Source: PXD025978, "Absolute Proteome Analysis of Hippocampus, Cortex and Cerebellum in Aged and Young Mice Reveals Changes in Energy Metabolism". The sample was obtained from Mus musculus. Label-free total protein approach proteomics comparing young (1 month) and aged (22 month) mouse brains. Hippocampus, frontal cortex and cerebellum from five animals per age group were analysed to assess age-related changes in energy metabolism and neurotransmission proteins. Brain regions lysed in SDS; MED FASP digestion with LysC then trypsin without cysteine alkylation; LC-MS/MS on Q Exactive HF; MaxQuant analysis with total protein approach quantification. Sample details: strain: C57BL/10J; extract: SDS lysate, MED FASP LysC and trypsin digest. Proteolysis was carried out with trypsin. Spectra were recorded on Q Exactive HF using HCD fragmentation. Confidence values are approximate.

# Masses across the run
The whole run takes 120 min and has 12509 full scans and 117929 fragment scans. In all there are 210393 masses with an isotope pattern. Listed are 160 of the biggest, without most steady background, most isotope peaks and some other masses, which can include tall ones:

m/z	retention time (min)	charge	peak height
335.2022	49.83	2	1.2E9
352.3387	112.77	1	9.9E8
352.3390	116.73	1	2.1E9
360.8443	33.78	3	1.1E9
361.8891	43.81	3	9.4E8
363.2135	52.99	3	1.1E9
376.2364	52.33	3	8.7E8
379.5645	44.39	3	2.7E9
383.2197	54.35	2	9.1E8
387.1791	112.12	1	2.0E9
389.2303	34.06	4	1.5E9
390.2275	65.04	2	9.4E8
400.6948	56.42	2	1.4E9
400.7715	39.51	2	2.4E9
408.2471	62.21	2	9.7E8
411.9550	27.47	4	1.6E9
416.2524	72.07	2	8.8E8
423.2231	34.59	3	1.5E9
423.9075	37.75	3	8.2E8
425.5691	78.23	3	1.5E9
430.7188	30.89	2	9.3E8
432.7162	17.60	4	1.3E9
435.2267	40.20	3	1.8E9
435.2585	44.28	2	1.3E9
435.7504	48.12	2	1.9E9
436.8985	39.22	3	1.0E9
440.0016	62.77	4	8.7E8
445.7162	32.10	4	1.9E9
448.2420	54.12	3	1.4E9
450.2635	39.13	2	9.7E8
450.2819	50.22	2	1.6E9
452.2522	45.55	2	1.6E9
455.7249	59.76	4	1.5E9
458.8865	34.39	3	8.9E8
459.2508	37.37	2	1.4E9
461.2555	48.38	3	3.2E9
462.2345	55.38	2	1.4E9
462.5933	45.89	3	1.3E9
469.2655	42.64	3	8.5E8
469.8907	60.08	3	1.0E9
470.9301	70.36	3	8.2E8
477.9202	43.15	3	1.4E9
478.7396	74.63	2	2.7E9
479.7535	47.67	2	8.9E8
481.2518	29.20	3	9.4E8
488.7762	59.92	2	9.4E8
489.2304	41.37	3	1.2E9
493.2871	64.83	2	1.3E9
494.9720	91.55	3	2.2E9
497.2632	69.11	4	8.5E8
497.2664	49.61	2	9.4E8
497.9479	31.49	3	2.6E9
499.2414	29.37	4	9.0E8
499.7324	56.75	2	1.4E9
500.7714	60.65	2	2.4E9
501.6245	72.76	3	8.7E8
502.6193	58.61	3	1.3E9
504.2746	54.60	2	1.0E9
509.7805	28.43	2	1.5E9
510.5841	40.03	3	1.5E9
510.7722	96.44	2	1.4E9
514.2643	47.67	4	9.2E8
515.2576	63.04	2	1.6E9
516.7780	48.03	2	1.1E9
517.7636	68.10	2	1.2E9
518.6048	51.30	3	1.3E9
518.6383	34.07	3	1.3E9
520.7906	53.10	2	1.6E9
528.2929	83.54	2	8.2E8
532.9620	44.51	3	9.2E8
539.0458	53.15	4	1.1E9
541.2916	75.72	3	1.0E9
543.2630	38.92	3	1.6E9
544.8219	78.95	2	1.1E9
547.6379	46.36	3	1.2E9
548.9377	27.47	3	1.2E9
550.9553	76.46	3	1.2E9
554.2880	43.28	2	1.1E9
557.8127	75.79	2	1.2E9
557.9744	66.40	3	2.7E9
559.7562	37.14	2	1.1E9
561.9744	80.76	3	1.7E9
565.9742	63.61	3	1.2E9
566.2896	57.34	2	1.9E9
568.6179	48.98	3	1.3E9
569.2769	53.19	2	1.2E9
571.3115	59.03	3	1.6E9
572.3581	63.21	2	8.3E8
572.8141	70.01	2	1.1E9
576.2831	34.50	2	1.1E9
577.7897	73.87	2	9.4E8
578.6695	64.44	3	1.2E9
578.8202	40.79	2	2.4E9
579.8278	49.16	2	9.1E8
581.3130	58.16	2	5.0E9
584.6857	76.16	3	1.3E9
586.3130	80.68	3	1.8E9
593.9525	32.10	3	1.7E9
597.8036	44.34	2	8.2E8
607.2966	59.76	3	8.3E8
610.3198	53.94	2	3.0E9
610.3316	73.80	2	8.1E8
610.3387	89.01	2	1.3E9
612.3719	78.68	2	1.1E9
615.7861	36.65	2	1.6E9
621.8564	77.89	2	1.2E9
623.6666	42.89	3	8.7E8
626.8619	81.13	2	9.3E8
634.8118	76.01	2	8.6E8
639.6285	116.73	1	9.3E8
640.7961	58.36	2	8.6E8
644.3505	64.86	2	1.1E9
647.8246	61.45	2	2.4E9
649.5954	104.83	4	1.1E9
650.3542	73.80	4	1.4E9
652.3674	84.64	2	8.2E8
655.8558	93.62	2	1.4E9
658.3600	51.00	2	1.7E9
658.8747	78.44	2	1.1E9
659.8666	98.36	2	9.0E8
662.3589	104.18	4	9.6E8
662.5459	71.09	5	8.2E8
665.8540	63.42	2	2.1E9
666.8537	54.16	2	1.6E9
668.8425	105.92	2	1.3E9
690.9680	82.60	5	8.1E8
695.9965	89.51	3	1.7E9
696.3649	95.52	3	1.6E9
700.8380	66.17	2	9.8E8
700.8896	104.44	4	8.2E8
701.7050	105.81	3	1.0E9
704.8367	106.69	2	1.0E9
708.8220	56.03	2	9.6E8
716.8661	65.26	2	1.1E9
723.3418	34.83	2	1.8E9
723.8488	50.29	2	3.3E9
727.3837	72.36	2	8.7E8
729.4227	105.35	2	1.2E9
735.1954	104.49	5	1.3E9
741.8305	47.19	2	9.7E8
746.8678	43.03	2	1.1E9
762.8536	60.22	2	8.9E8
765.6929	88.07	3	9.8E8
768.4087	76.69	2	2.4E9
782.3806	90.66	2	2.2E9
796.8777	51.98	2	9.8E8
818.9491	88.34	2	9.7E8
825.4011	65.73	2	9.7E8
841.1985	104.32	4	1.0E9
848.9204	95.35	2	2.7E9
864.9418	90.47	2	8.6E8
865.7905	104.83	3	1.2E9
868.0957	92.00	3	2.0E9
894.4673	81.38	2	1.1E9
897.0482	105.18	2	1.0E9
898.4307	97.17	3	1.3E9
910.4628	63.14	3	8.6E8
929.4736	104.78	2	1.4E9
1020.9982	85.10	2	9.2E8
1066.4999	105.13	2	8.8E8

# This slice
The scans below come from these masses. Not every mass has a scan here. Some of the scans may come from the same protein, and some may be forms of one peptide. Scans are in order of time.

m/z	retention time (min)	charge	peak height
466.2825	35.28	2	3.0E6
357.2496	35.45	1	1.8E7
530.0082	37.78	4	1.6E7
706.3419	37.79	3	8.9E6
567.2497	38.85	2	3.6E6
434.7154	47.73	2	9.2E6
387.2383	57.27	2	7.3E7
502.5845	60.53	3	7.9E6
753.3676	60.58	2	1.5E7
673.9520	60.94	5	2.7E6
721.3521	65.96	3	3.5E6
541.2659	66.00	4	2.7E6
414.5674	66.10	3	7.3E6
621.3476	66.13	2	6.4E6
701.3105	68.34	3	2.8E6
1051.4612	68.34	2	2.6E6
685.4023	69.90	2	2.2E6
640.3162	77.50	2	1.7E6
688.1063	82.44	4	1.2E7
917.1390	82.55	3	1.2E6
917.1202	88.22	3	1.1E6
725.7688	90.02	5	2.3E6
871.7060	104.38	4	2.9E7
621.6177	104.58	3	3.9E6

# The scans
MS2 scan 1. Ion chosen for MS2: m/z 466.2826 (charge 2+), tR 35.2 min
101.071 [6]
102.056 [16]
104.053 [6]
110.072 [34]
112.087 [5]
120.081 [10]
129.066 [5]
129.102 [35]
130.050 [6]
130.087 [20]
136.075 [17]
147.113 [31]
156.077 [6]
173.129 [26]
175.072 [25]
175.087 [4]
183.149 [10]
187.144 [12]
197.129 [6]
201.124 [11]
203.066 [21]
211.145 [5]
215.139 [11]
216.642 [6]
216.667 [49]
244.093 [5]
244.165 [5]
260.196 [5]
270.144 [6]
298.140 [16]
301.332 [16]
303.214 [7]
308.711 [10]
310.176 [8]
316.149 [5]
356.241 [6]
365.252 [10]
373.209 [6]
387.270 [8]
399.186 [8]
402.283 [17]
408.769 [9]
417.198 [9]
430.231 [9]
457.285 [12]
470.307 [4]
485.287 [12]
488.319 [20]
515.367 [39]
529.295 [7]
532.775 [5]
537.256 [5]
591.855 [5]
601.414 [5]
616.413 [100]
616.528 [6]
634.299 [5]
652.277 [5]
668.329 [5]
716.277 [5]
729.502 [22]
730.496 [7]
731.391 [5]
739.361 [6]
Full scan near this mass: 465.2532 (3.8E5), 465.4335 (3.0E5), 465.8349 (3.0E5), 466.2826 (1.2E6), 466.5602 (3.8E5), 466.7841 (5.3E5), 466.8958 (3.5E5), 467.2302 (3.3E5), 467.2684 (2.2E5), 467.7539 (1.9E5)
Likeliest peptide: DSLTLVRK
Certainty: very high
Assigned peaks:
imm. R-NH3	112.087
y1-H2O	129.102
y1-NH3	130.087
y1	147.113
int SL-CO	173.129
a2	175.072
int LT-CO	187.144
int LT-H2O	197.129
int SL	201.124
b2	203.066
int LT	215.139
b3-H2O	298.140
y2	303.214
y5++	308.711
b3	316.149
y6++	365.252
b4-H2O	399.186
y3	402.283
y7++	408.769
b4	417.198
int TLVR	470.307
y4	515.367
y5	616.413
y6	729.502

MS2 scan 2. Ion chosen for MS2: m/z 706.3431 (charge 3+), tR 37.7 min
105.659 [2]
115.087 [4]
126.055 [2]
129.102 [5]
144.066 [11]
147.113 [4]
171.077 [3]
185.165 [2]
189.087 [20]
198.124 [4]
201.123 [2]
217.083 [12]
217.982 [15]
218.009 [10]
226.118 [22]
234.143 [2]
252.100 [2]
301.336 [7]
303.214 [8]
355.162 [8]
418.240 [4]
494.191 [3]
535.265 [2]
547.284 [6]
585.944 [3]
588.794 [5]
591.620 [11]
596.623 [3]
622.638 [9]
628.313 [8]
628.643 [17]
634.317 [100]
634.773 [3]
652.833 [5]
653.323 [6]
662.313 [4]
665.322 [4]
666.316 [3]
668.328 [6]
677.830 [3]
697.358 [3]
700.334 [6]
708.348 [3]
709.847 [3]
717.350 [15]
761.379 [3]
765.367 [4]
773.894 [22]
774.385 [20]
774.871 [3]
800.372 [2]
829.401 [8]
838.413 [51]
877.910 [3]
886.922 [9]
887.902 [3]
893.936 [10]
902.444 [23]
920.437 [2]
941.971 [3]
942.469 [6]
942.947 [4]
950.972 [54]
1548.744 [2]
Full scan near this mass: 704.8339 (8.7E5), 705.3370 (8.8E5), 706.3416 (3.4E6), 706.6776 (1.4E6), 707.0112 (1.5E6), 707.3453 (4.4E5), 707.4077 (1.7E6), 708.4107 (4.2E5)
Likeliest peptide: DTPQELEQTRSAVDEDRK
Certainty: very high
Assigned peaks:
y1-H2O	129.102
y1	147.113
a2	189.087
int PQ-CO	198.124
b2	217.083
int PQ	226.118
y2	303.214
int PQE	355.162
y3	418.240
y4	547.284
y16+++	634.317
y11++	652.833
y5	662.313
b6-H2O	666.316
parent-H2O+++	700.334
y12-H2O++	708.348
y12++	717.350
y6	761.379
y13++	773.894
y14-H2O++	829.401
y14++	838.413
y15-NH3++	893.936
y15++	902.444
y16-H2O++	941.971
y16-NH3++	942.469
y16++	950.972

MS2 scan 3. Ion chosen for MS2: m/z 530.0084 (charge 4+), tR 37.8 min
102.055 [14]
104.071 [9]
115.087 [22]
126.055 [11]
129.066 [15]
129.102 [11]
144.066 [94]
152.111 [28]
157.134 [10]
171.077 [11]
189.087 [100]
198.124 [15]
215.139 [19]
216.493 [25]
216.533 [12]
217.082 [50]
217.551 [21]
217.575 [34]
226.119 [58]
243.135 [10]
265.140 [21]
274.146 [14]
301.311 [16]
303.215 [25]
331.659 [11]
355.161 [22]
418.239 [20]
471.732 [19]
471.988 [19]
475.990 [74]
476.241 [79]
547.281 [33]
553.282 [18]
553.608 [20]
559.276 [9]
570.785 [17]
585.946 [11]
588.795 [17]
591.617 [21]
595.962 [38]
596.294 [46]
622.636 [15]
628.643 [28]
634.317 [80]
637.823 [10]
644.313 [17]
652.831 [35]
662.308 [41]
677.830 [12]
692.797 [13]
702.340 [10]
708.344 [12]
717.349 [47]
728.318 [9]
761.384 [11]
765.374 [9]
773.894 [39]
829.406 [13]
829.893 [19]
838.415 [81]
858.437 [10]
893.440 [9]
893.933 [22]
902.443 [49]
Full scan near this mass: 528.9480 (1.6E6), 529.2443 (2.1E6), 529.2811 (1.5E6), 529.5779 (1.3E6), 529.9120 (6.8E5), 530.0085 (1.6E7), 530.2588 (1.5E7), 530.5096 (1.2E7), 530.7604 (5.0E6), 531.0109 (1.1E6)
Same neutral mass as scan 2, in a different charge state and at about the same time. The peaks in common include that scan's y5, y6, y11++, y12++, y13++, y14++, y15++ and y16+++.
Likeliest peptide: DTPQELEQTRSAVDEDRK
Certainty: very high
Assigned peaks:
imm. E	102.055
y1-H2O	129.102
y2++	152.111
a2	189.087
int PQ-CO	198.124
int EL-CO	215.139
b2	217.082
int PQ	226.119
int EL	243.135
y4-H2O++	265.140
y4++	274.146
y2	303.215
y5++	331.659
int PQE	355.161
y3	418.239
y16++++	475.990
y16++++ iso1	476.241
y4	547.281
y14+++	559.276
y10++	588.795
y16+++	634.317
y11-NH3++	644.313
y11++	652.831
y5	662.308
y12-H2O++	708.344
y12++	717.349
y6	761.384
y13-NH3++	765.374
y13++	773.894
y14-H2O++	829.406
y14-NH3++	829.893
y14++	838.415
y15-H2O++	893.440
y15-NH3++	893.933
y15++	902.443

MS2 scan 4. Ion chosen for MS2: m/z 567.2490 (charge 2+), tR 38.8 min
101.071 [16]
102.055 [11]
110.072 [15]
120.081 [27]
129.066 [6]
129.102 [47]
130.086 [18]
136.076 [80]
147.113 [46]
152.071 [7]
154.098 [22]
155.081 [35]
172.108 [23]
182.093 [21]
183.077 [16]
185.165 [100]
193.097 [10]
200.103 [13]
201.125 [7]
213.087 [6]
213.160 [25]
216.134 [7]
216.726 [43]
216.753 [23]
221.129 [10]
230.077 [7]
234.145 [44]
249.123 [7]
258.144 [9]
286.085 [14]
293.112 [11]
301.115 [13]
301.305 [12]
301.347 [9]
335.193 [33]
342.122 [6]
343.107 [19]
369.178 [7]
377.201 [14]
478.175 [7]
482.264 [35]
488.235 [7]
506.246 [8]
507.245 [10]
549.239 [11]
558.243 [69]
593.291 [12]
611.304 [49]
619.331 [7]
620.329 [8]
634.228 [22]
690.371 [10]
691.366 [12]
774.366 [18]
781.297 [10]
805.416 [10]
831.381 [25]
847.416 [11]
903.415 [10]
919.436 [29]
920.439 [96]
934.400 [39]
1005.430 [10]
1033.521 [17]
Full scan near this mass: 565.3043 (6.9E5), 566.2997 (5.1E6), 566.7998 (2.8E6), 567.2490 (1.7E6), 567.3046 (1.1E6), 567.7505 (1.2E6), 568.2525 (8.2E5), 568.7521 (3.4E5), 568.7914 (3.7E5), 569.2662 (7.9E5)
Likeliest peptide: QACGYEFTSK
Certainty: very high
Assigned peaks:
a1	101.071
imm. E	102.055
imm. F	120.081
y1-H2O	129.102
y1-NH3	130.086
imm. Y	136.076
y1	147.113
a2	172.108
b2-H2O	182.093
b2-NH3	183.077
b2	200.103
y2-H2O	216.134
int FT-CO	221.129
y2	234.145
int FT	249.123
b3-NH3	286.085
int YE	293.112
y3	335.193
b4-H2O	342.122
b4-NH3	343.107
y4	482.264
parent-H2O++	558.243
y5-H2O	593.291
y5	611.304
b6-H2O	634.228
y6	774.366
b7-H2O	781.297
y7	831.381
y8	934.400
y9	1005.430
Likely also present: VLDNAIETEK (2+, m/z 566.30): b2 213.160, y3 377.201, y4 506.246, y5 619.331, y6 690.371, y8 919.436

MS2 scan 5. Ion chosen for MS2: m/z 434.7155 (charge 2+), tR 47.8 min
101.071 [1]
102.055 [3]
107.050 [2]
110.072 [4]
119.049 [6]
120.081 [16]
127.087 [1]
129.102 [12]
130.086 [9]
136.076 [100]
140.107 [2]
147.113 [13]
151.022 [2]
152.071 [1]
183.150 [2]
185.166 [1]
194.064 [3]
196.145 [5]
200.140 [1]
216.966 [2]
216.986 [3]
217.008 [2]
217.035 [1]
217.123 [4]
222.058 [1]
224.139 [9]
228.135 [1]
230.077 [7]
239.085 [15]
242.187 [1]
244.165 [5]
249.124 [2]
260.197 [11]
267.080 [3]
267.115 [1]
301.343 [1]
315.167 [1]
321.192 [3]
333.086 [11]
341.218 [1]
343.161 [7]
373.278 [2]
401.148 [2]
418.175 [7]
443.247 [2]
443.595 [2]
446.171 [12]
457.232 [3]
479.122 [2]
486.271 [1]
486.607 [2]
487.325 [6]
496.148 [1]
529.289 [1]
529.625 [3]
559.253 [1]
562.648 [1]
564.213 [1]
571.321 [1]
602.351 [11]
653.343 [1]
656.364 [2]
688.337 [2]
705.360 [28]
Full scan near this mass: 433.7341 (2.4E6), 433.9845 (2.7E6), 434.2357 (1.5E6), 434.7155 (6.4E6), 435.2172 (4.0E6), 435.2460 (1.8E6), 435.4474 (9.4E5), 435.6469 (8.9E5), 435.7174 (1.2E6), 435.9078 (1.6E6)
Likeliest peptide: YCDNLLK
Certainty: very high
Assigned peaks:
y1-H2O	129.102
y1-NH3	130.086
imm. Y	136.076
y1	147.113
int NL-CO	200.140
int NL	228.135
int DN	230.077
a2	239.085
y2-H2O	242.187
y4++	244.165
y2	260.197
b2	267.080
int CDN	333.086
int NLL	341.218
int DNL	343.161
y3	373.278
int CDNL	446.171
b4-NH3	479.122
y4	487.325
b4	496.148
y5	602.351
y6-NH3	688.337
y6	705.360

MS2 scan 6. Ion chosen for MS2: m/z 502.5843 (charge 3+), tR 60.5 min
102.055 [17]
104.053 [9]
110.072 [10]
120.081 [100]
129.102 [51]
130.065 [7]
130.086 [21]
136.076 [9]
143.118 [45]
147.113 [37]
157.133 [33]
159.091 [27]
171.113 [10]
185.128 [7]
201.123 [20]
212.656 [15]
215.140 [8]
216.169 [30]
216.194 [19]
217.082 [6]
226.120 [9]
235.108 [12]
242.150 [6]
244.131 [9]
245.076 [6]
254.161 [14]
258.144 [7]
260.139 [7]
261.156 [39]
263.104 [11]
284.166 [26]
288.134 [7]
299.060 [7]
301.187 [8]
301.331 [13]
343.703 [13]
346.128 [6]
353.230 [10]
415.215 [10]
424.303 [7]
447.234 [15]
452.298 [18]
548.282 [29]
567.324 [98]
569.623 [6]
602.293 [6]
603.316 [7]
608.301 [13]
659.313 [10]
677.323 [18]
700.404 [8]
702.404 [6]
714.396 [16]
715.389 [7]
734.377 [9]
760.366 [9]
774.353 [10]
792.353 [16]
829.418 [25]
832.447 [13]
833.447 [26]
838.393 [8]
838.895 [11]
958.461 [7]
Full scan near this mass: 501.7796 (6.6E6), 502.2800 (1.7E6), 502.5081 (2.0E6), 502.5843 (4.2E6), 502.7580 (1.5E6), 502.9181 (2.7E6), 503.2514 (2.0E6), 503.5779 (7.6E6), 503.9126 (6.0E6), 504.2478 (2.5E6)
Likeliest peptide: PRVVDFDETWNK
Certainty: very high
Assigned peaks:
imm. E	102.055
imm. F	120.081
y1-H2O	129.102
y1-NH3	130.086
y1	147.113
imm. W	159.091
int DE-CO	217.082
int DF-CO	235.108
y2-NH3	244.131
int DE	245.076
b2	254.161
int TW-CO	260.139
y2	261.156
int DF	263.104
b5++	284.166
int TW	288.134
b3	353.230
b7++	415.215
a4	424.303
y3	447.234
b4	452.298
y4	548.282
b5	567.324
y5-H2O	659.313
y5	677.323
b6	714.396
y6	792.353
b7	829.418
b8	958.461

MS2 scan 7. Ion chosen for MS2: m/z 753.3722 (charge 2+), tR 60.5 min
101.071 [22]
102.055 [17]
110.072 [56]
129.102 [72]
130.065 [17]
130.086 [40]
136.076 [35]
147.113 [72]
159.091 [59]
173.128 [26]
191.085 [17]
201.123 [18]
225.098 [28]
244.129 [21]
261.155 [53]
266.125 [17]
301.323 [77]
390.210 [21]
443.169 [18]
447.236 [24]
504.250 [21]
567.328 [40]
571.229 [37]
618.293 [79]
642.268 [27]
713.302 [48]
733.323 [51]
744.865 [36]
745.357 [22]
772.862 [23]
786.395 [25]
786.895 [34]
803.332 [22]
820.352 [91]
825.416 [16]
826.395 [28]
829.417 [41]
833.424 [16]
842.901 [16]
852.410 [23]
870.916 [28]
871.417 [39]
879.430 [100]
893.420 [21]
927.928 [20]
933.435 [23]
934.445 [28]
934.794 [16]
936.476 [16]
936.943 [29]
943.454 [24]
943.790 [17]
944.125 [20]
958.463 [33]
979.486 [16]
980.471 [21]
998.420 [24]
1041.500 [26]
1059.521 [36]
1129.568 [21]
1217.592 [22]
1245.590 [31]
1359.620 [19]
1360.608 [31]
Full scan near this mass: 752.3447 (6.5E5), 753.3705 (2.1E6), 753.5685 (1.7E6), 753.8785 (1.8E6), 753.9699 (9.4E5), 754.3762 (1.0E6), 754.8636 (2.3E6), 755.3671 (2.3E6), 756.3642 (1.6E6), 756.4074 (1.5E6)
The same neutral mass as scan 6, in a different charge state and at about the same time. Shared peaks include scan 6's b5, b7, b8, y1, y2 and y3.
Likeliest peptide: PRVVDFDETWNK
Certainty: very high
Assigned peaks:
imm. E	102.055
y1-H2O	129.102
y1-NH3	130.086
y1	147.113
imm. W	159.091
y2-NH3	244.129
y2	261.155
y3	447.236
b5	567.328
parent-NH3++	744.865
b7	829.417
b8	958.463
b9-H2O	1041.500
b9	1059.521
a10	1217.592
b10	1245.590
b11	1359.620

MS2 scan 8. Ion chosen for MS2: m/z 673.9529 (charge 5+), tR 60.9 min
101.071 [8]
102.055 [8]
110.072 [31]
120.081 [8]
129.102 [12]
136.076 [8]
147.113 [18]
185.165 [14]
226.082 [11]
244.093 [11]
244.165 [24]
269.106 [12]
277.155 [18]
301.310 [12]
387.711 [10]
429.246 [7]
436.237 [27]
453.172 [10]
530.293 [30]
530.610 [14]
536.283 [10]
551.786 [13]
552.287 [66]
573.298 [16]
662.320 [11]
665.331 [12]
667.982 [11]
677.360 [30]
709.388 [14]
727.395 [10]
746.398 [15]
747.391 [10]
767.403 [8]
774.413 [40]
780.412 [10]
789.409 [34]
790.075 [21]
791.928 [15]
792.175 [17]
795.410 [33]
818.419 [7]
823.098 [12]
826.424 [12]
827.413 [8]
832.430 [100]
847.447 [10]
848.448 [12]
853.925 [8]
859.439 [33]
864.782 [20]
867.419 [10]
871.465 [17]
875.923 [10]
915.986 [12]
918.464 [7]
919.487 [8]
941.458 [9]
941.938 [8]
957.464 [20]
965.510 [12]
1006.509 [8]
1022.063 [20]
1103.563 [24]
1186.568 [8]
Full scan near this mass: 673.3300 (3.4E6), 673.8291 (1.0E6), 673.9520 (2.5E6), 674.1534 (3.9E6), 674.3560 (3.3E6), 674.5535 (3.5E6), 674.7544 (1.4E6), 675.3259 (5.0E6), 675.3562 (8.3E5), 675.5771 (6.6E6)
Likeliest peptide: VLSVPRRNSVHGDGDQLVIHGEEPPFTNAPK
Certainty: very high
Assigned peaks:
imm. Q	101.071
imm. E	102.055
imm. H	110.072
imm. F	120.081
y1-H2O	129.102
y1	147.113
a2	185.165
int DQ	244.093
y2	244.165
y7++	387.711
y4	429.246
y8++	436.237
int HGEE	453.172
y5	530.293
b15+++	530.610
b16+++	573.298
y12++	662.320
y6	677.360
b13++	709.388
b20+++	727.395
b21+++	746.398
y7	774.413
b22+++	789.409
b15++	795.410
b23+++	832.430
b16++	859.439
b24+++	864.782
y8	871.465
b17++	915.986
b18++	965.510
b19++	1022.063
y11	1186.568

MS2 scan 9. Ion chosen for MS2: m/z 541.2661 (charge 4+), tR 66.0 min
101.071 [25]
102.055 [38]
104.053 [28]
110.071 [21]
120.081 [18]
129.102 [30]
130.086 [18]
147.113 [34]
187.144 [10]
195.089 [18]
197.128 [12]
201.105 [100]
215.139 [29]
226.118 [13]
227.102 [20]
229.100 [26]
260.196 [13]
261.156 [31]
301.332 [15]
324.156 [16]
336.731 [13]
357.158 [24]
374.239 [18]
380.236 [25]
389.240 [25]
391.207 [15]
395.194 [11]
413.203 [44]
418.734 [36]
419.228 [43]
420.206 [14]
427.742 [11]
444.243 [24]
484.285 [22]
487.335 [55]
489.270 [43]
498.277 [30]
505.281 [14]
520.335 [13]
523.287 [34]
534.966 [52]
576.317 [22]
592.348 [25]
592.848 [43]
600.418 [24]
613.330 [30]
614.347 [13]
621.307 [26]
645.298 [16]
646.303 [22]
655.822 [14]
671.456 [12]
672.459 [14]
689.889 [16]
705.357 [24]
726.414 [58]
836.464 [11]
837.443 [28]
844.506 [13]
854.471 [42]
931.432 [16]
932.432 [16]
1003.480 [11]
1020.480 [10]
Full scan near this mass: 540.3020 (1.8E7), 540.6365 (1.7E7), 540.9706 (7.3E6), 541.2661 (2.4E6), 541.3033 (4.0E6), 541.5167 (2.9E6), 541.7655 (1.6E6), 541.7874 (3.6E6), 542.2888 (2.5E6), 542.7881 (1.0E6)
Likeliest peptide: RLIHGLSMSMDSEEAMINK
Certainty: very high
Assigned peaks:
imm. E	102.055
imm. M	104.053
imm. H	110.071
y1-H2O	129.102
y1-NH3	130.086
y1	147.113
y2	261.156
y3	374.239
b7-H2O++	380.236
b7++	389.240
b9-H2O++	489.270
b9++	498.277
y4	505.281
b4	520.335
y5	576.317
b11++	621.307
b12-H2O++	655.822
y6	705.357
y18++	1003.480

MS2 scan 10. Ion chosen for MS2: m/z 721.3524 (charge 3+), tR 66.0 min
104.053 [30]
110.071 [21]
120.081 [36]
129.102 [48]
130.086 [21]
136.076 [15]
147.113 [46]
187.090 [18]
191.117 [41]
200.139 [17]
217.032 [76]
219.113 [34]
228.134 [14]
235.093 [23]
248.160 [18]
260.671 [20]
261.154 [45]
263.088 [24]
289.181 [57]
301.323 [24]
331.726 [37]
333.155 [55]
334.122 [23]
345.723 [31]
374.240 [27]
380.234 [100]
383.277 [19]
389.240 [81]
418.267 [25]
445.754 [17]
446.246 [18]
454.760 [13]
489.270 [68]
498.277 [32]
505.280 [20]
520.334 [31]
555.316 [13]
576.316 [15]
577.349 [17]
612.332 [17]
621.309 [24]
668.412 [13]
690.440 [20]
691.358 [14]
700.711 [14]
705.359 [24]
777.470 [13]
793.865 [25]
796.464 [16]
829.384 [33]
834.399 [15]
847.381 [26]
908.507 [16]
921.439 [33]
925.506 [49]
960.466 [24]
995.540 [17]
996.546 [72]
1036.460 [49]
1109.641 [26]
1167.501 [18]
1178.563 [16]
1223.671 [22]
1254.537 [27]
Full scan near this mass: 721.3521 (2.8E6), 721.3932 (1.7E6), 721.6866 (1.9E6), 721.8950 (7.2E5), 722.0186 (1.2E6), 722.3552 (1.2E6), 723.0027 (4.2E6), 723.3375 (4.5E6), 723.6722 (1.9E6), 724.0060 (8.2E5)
Same neutral mass as scan 9, in a different charge state and at about the same time. Recurring here: that scan's b9++, b11++, y1, y2, y3, y4, y5 and y6.
Likeliest peptide: RLIHGLSMSMDSEEAMINK
Certainty: very high
Assigned peaks:
imm. M	104.053
imm. H	110.071
y1-H2O	129.102
y1-NH3	130.086
y1	147.113
int IN-CO	200.139
int IN	228.134
b4++	260.671
y2	261.154
b5++	289.181
b6++	345.723
y3	374.240
b7-H2O++	380.234
b3	383.277
b7++	389.240
b8-H2O++	445.754
b8-NH3++	446.246
b8++	454.760
b9-H2O++	489.270
b9++	498.277
y4	505.280
b4	520.334
y5	576.316
b5	577.349
b11++	621.309
b6	690.440
y6	705.359
b7	777.470
b14++	793.865
b15++	829.384
y7	834.399
b8	908.507
y8	921.439
b9	995.540
y9	1036.460
y10	1167.501
y11	1254.537

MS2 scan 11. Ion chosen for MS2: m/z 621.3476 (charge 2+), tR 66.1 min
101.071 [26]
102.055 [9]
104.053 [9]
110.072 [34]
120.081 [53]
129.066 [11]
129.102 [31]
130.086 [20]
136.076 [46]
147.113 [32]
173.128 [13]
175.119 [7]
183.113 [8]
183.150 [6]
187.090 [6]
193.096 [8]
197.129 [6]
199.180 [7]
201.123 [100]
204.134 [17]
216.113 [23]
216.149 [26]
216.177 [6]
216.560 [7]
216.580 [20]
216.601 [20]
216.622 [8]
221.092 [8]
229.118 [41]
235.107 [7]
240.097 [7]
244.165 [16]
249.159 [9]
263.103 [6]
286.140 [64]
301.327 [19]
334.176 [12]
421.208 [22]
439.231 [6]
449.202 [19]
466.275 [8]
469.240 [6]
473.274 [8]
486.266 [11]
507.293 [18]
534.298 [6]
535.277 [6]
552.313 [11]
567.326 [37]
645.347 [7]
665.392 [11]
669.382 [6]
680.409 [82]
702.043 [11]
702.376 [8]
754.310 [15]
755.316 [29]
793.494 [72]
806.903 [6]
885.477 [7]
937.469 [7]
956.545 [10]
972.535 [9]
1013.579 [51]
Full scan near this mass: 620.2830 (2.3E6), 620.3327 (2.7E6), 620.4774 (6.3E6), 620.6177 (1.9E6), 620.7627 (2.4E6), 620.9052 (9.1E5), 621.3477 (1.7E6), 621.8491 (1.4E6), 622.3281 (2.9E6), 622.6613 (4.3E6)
Likeliest peptide: DLGYIITYRK
Certainty: very high
Assigned peaks:
y1-H2O	129.102
y1-NH3	130.086
imm. Y	136.076
y1	147.113
int GY-CO	193.096
a2	201.123
int GY	221.092
b2	229.118
b3	286.140
int LGY	334.176
a4	421.208
b4	449.202
y3	466.275
y8++	507.293
y4	567.326
y5	680.409
y6	793.494
y7	956.545
y8	1013.579

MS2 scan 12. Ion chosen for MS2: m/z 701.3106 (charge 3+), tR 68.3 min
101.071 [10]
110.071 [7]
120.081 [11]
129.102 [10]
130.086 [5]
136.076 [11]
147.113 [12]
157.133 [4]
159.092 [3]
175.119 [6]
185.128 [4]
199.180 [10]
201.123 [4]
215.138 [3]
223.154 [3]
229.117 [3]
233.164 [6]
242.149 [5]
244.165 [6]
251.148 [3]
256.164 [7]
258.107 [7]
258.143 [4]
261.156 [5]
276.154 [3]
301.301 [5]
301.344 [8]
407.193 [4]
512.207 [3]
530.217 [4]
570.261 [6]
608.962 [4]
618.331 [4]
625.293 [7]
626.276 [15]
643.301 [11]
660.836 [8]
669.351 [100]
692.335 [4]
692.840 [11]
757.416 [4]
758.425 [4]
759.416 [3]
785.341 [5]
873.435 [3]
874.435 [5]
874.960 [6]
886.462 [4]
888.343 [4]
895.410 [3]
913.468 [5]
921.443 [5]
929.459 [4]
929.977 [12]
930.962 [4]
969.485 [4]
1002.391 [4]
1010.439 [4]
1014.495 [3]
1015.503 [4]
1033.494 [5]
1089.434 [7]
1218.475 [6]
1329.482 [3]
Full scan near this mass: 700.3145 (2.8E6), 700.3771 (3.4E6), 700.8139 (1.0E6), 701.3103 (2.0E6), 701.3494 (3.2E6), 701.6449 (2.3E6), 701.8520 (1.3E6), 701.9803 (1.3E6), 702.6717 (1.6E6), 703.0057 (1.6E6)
Likeliest peptide: QEASNLLQESNCSQYMEK
Certainty: very high
Assigned peaks:
a1	101.071
y1-H2O	129.102
y1-NH3	130.086
imm. Y	136.076
y1	147.113
b2	258.107
y2-H2O	258.143
y2	276.154
y3	407.193
b5-H2O	512.207
b5	530.217
y4	570.261
b6-H2O	625.293
b6-NH3	626.276
b6	643.301
y6	785.341
y7	888.343
y8	1002.391
y9	1089.434
y10	1218.475
y11-NH3	1329.482

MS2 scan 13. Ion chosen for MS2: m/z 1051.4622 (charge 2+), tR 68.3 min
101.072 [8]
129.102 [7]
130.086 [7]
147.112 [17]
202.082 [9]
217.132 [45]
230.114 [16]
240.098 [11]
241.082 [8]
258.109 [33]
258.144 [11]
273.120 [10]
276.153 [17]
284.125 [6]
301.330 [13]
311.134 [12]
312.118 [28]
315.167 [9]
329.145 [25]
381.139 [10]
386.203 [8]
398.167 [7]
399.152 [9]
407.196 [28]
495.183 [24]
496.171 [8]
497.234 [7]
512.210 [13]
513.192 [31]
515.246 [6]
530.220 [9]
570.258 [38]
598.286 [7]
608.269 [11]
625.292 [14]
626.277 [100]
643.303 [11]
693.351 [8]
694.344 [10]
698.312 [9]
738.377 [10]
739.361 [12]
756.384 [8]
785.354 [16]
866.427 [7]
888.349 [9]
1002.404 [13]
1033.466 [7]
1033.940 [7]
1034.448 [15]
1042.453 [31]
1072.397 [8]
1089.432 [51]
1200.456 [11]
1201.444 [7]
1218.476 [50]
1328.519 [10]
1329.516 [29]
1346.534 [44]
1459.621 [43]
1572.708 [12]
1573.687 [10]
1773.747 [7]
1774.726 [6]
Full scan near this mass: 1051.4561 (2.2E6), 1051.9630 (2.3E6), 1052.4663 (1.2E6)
The same neutral mass as scan 12, at another charge and at about the same time. Shared peaks include scan 12's y2, y3, y4, y6, y7, y8, y9 and y10.
Likeliest peptide: QEASNLLQESNCSQYMEK
Certainty: very high
Assigned peaks:
a1	101.072
y1-H2O	129.102
y1-NH3	130.086
y1	147.112
int SN	202.082
a2	230.114
b2-H2O	240.098
b2-NH3	241.082
b2	258.109
y2-H2O	258.144
int ASN	273.120
y2	276.153
b3-H2O	311.134
b3-NH3	312.118
int SNL	315.167
b3	329.145
int ASNL	386.203
b4-H2O	398.167
b4-NH3	399.152
y3	407.196
b5-H2O	512.210
b5-NH3	513.192
b5	530.220
y4	570.258
b6-H2O	625.292
b6-NH3	626.277
b6	643.303
y5	698.312
b7-H2O	738.377
b7-NH3	739.361
b7	756.384
y6	785.354
b8-H2O	866.427
y7	888.349
y8	1002.404
parent-H2O++	1042.453
y9-NH3	1072.397
y9	1089.432
y10-H2O	1200.456
y10-NH3	1201.444
y10	1218.476
y11-H2O	1328.519
y11-NH3	1329.516
y11	1346.534
y12	1459.621
y13	1572.708
y15	1773.747

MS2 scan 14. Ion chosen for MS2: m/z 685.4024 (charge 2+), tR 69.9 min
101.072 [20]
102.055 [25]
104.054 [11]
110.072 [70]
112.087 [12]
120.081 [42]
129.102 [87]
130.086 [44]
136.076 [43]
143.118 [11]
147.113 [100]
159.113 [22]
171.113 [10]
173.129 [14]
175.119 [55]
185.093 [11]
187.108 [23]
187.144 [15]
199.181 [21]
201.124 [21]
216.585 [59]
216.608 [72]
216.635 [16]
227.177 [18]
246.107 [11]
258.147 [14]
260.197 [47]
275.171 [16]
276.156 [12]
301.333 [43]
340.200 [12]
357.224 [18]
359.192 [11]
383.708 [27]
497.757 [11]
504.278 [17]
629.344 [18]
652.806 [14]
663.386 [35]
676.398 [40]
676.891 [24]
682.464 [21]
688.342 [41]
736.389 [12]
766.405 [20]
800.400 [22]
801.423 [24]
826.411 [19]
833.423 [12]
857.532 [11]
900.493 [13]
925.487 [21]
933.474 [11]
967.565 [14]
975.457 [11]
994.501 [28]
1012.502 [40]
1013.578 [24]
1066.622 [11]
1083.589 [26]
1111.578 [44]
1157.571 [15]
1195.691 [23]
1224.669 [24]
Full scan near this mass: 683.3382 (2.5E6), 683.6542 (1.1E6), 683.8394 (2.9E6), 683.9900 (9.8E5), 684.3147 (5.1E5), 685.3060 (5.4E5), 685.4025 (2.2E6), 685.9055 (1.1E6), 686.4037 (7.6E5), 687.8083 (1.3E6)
Likeliest peptide: VTRLVLPGMVER
Certainty: very high
Assigned peaks:
imm. E	102.055
imm. M	104.054
imm. R-NH3	112.087
a2	173.129
y1	175.119
b2	201.124
b3-NH3	340.200
b3	357.224
parent-H2O++	676.398
parent-NH3++	676.891
b6	682.464
y6	688.342
y7	801.423
y8	900.493
b9	967.565
y9	1013.578
b11	1195.691

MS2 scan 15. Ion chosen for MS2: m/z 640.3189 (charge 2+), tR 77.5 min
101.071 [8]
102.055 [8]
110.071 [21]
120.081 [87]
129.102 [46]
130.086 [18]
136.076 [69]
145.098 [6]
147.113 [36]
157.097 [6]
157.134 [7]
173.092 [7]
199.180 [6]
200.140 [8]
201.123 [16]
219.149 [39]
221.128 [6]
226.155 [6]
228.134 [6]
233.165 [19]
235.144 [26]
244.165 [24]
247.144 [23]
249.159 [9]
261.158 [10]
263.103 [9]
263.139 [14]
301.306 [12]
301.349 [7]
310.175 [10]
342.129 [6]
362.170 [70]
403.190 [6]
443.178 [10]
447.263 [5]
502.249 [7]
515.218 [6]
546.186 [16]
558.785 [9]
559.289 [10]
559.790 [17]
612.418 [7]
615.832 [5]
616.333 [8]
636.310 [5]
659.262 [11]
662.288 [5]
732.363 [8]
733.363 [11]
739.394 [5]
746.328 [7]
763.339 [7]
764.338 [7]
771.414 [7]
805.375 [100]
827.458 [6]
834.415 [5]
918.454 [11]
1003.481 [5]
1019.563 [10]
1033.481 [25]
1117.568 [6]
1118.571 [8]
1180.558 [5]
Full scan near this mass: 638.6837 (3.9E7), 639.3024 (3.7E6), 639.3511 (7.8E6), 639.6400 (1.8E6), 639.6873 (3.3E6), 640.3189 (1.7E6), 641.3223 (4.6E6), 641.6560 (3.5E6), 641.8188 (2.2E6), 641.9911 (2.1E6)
Likeliest peptide: VFDIPSEECIK
Certainty: high
Assigned peaks:
imm. E	102.055
imm. F	120.081
y1-H2O	129.102
y1-NH3	130.086
y1	147.113
a2	219.149
b2	247.144
int FD	263.103
b3	362.170
y7++	403.190
int PSEE	443.178
int PSEEC	546.186
y7	805.375
y8	918.454
y9	1033.481
y10	1180.558

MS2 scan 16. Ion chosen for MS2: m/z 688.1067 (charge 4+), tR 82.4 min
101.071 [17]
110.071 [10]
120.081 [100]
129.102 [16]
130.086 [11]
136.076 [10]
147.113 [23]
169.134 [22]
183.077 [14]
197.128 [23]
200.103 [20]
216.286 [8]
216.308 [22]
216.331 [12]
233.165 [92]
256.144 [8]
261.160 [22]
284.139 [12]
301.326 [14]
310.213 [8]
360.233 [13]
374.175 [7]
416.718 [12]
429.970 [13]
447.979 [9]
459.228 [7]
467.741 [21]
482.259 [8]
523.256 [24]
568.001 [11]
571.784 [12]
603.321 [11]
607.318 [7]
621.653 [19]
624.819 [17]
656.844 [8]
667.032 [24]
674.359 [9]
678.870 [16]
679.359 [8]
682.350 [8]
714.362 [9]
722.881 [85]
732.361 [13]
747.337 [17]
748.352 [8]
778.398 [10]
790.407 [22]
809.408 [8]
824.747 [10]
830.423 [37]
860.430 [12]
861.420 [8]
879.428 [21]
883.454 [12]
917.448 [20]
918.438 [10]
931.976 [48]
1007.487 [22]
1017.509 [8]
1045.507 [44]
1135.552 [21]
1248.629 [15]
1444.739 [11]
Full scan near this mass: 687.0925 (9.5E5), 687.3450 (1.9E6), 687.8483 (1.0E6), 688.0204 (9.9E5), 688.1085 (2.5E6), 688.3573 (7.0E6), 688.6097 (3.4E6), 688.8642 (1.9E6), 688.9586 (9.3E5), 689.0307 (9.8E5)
Likeliest peptide: FLPYRDTNLGQPVIQQFEQDGRK
Certainty: very high
Assigned peaks:
imm. Q	101.071
imm. F	120.081
y1-H2O	129.102
y1-NH3	130.086
imm. Y	136.076
y1	147.113
int PV-CO	169.134
int PV	197.128
a2	233.165
b2	261.160
int PVI	310.213
y3	360.233
y12+++	482.259
y5	603.321
y10++	624.819
y11++	674.359
y6-H2O	714.362
y12++	722.881
y6	732.361
int PYRDTN	747.337
y13-NH3++	778.398
y21+++	830.423
y7-H2O	861.420
y7	879.428
b8	1007.487
y9	1135.552
y10	1248.629
y12	1444.739

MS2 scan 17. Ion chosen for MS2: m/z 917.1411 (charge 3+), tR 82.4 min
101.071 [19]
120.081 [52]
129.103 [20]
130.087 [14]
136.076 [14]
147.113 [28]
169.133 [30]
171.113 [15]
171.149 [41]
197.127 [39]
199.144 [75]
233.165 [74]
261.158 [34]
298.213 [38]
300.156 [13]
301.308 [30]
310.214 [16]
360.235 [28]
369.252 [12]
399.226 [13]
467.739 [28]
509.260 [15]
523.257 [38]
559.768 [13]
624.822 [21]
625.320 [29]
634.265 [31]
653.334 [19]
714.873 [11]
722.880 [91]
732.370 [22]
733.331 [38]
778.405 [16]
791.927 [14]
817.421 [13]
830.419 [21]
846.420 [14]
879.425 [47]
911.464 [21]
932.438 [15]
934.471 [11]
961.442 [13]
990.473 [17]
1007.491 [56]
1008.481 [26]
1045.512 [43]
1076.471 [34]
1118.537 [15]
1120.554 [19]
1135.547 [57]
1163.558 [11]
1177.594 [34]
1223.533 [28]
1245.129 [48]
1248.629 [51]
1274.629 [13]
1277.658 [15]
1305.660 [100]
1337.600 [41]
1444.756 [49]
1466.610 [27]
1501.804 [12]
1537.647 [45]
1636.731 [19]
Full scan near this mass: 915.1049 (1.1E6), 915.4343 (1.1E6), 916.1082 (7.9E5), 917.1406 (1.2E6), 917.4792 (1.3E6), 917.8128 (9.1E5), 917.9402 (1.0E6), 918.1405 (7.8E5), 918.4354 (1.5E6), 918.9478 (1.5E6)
The same neutral mass as scan 16, at another charge and at about the same time. Shared peaks include that scan's y6, y7, y9, y10, y10++, y12, y12++ and y21+++.
Likeliest peptide: FLPYRDTNLGQPVIQQFEQDGRK
Certainty: high
Assigned peaks:
imm. Q	101.071
imm. F	120.081
y1-H2O	129.103
y1-NH3	130.087
imm. Y	136.076
y1	147.113
int PV-CO	169.133
int LG	171.113
int PV	197.127
a2	233.165
b2	261.158
int PVI	310.214
y3	360.235
y9-NH3++	559.768
y10++	624.822
y10++ iso1	625.320
b11++	653.334
y12++	722.880
y6	732.370
y13-NH3++	778.405
y21+++	830.419
y7	879.425
parent-NH3+++	911.464
b8-NH3	990.473
b8	1007.491
y9-NH3	1118.537
y9	1135.547
b10	1177.594
y21++	1245.129
y10	1248.629
a11	1277.658
b11	1305.660
y12	1444.756
Likely also present: VVVAENFDDIVNEEDK (2+, m/z 917.93): b2 199.144, b3 298.213, b4 369.252, y5 634.265, y6 733.331, y7 846.420, y8 961.442, y9 1076.471, y10 1223.533, y14 1636.731

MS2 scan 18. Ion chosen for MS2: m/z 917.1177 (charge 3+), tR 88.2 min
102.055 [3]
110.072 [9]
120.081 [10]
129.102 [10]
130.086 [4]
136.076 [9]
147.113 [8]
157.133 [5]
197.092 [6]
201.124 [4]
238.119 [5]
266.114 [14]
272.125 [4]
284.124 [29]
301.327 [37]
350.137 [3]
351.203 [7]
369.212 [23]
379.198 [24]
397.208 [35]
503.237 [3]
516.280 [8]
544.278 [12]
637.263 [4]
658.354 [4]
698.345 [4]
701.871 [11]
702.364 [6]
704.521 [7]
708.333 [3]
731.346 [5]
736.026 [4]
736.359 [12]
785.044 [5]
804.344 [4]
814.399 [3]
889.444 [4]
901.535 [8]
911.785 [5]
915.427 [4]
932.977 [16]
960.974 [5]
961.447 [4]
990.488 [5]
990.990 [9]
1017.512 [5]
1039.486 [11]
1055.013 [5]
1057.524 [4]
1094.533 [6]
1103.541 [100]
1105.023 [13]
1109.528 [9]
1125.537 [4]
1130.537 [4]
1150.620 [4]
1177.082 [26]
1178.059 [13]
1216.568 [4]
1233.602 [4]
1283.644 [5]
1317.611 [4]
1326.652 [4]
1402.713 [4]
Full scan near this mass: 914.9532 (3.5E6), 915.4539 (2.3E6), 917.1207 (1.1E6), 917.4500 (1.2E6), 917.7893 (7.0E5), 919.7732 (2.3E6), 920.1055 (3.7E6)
Likeliest peptide: none found

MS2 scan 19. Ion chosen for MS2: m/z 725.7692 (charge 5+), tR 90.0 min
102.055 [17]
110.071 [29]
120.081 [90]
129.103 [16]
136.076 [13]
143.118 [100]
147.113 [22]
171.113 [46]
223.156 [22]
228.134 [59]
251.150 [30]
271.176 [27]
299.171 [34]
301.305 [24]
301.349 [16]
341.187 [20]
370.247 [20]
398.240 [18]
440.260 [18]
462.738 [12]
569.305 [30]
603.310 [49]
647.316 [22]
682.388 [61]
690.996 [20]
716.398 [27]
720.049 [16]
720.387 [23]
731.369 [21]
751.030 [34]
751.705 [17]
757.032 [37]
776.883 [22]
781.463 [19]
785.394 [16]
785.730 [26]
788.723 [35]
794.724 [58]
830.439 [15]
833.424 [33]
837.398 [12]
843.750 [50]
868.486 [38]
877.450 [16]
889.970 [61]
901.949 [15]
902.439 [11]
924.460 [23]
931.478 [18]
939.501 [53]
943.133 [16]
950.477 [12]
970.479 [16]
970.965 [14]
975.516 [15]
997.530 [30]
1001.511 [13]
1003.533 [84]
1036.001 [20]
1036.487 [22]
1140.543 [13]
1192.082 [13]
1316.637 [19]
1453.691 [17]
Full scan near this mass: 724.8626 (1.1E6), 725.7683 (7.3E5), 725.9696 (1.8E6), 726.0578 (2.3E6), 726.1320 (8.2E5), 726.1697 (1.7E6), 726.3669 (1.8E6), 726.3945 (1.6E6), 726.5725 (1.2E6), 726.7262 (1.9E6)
Likeliest peptide: HIHDEGLRATSNLTQEHMPTLFVESVLEVHGK
Certainty: high
Assigned peaks:
imm. E	102.055
imm. H	110.071
imm. F	120.081
y1-H2O	129.103
int GL-CO	143.118
y1	147.113
int GL	171.113
a2	223.156
y6+++	228.134
b2	251.150
y4	440.260
y5	569.305
b17+++	647.316
y6	682.388
b18+++	690.996
b20+++	757.032
y7	781.463
b21+++	794.724
b22+++	843.750
y8	868.486
b16++	901.949
b17++	970.479
y9	997.530
b18++	1036.001

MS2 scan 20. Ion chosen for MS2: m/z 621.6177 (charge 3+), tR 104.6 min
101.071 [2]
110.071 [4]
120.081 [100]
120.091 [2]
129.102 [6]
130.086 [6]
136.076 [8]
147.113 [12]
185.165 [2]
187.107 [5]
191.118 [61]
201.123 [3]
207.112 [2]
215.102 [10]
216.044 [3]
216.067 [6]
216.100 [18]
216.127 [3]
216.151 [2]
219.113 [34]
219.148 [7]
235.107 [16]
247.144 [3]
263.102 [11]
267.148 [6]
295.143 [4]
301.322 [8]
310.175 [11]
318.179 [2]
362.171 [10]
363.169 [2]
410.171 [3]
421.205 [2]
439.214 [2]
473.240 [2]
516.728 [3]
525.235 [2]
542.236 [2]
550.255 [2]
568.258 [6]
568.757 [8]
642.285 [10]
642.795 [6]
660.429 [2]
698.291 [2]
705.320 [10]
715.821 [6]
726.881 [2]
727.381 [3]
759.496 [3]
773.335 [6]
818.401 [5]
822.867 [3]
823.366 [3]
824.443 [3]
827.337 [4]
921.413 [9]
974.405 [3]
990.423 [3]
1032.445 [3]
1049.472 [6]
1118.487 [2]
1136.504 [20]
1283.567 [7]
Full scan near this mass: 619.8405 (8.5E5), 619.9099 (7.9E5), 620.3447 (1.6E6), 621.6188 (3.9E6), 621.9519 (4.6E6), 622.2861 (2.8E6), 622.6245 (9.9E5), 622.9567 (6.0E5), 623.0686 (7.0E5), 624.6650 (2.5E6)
Likeliest peptide: AFVDFFSQCLHEEYK
Certainty: very high
Assigned peaks:
imm. Q	101.071
imm. H	110.071
imm. F	120.081
y1-H2O	129.102
y1-NH3	130.086
imm. Y	136.076
y1	147.113
int VD-CO	187.107
a2	191.118
int FS-CO	207.112
int VD	215.102
b2	219.113
int FV-CO	219.148
int FS	235.107
int FV	247.144
int DF	263.102
int FF-CO	267.148
int FF	295.143
y2	310.175
b3	318.179
int FVD	362.171
int DFF	410.171
y3-H2O	421.205
y3	439.214
y8-NH3++	516.728
y8++	525.235
y4-H2O	550.255
y4	568.258
y9++	568.757
y10++	642.285
y5	705.320
y11++	715.821
y12++	773.335
y6	818.401
y13++	822.867
y13++ iso1	823.366
y7	921.413
y8-NH3	1032.445
y8	1049.472
y9-H2O	1118.487
y9	1136.504
y10	1283.567

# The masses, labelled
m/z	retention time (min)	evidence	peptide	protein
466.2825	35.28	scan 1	DSLTLVRK	F3
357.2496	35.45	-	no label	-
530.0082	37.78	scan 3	DTPQELEQTRSAVDEDRK	Cul2
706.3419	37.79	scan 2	DTPQELEQTRSAVDEDRK	Cul2
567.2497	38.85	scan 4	QACGYEFTSK	Cul2
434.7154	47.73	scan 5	YCDNLLK	Cul2
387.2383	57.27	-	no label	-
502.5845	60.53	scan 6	PRVVDFDETWNK	Cul2
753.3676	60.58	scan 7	PRVVDFDETWNK	Cul2
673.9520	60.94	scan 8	VLSVPRRNSVHGDGDQLVIHGEEPPFTNAPK	F3
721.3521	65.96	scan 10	RLIHGLSMSMDSEEAMINK	Cul2
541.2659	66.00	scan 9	RLIHGLSMSMDSEEAMINK	Cul2
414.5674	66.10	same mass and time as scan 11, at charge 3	DLGYIITYRK	F3
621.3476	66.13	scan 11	DLGYIITYRK	F3
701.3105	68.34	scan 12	QEASNLLQESNCSQYMEK	Cul2
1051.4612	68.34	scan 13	QEASNLLQESNCSQYMEK	Cul2
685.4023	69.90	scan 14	VTRLVLPGMVER	Hsd17b12
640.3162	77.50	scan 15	VFDIPSEECIK	Guf1
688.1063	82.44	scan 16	FLPYRDTNLGQPVIQQFEQDGRK	F3
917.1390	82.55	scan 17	FLPYRDTNLGQPVIQQFEQDGRK	F3
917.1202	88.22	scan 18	no label	-
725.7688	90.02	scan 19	HIHDEGLRATSNLTQEHMPTLFVESVLEVHGK	Cul2
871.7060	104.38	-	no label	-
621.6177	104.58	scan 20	AFVDFFSQCLHEEYK	Hsd17b12

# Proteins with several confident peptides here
- Scans 1, 8, 11, 16 and 17: 4 peptides of Tissue factor (F3, P20352). These scans cover residues 101-154, 161-168 and 182-191 of its 294 residues.
- Scans 2, 3, 4, 5, 6, 7, 9, 10, 12, 13 and 19: 7 peptides of Cullin-2 (Cul2, Q9D4H8). These scans cover residues 5-16, 221-238, 318-349, 394-400, 442-460, 463-472 and 660-677 of its 745 residues.
- Scans 14 and 20: 2 peptides of Very-long-chain 3-oxoacyl-CoA reductase (Hsd17b12, O70503). These scans cover residues 168-179 and 207-221 of its 312 residues.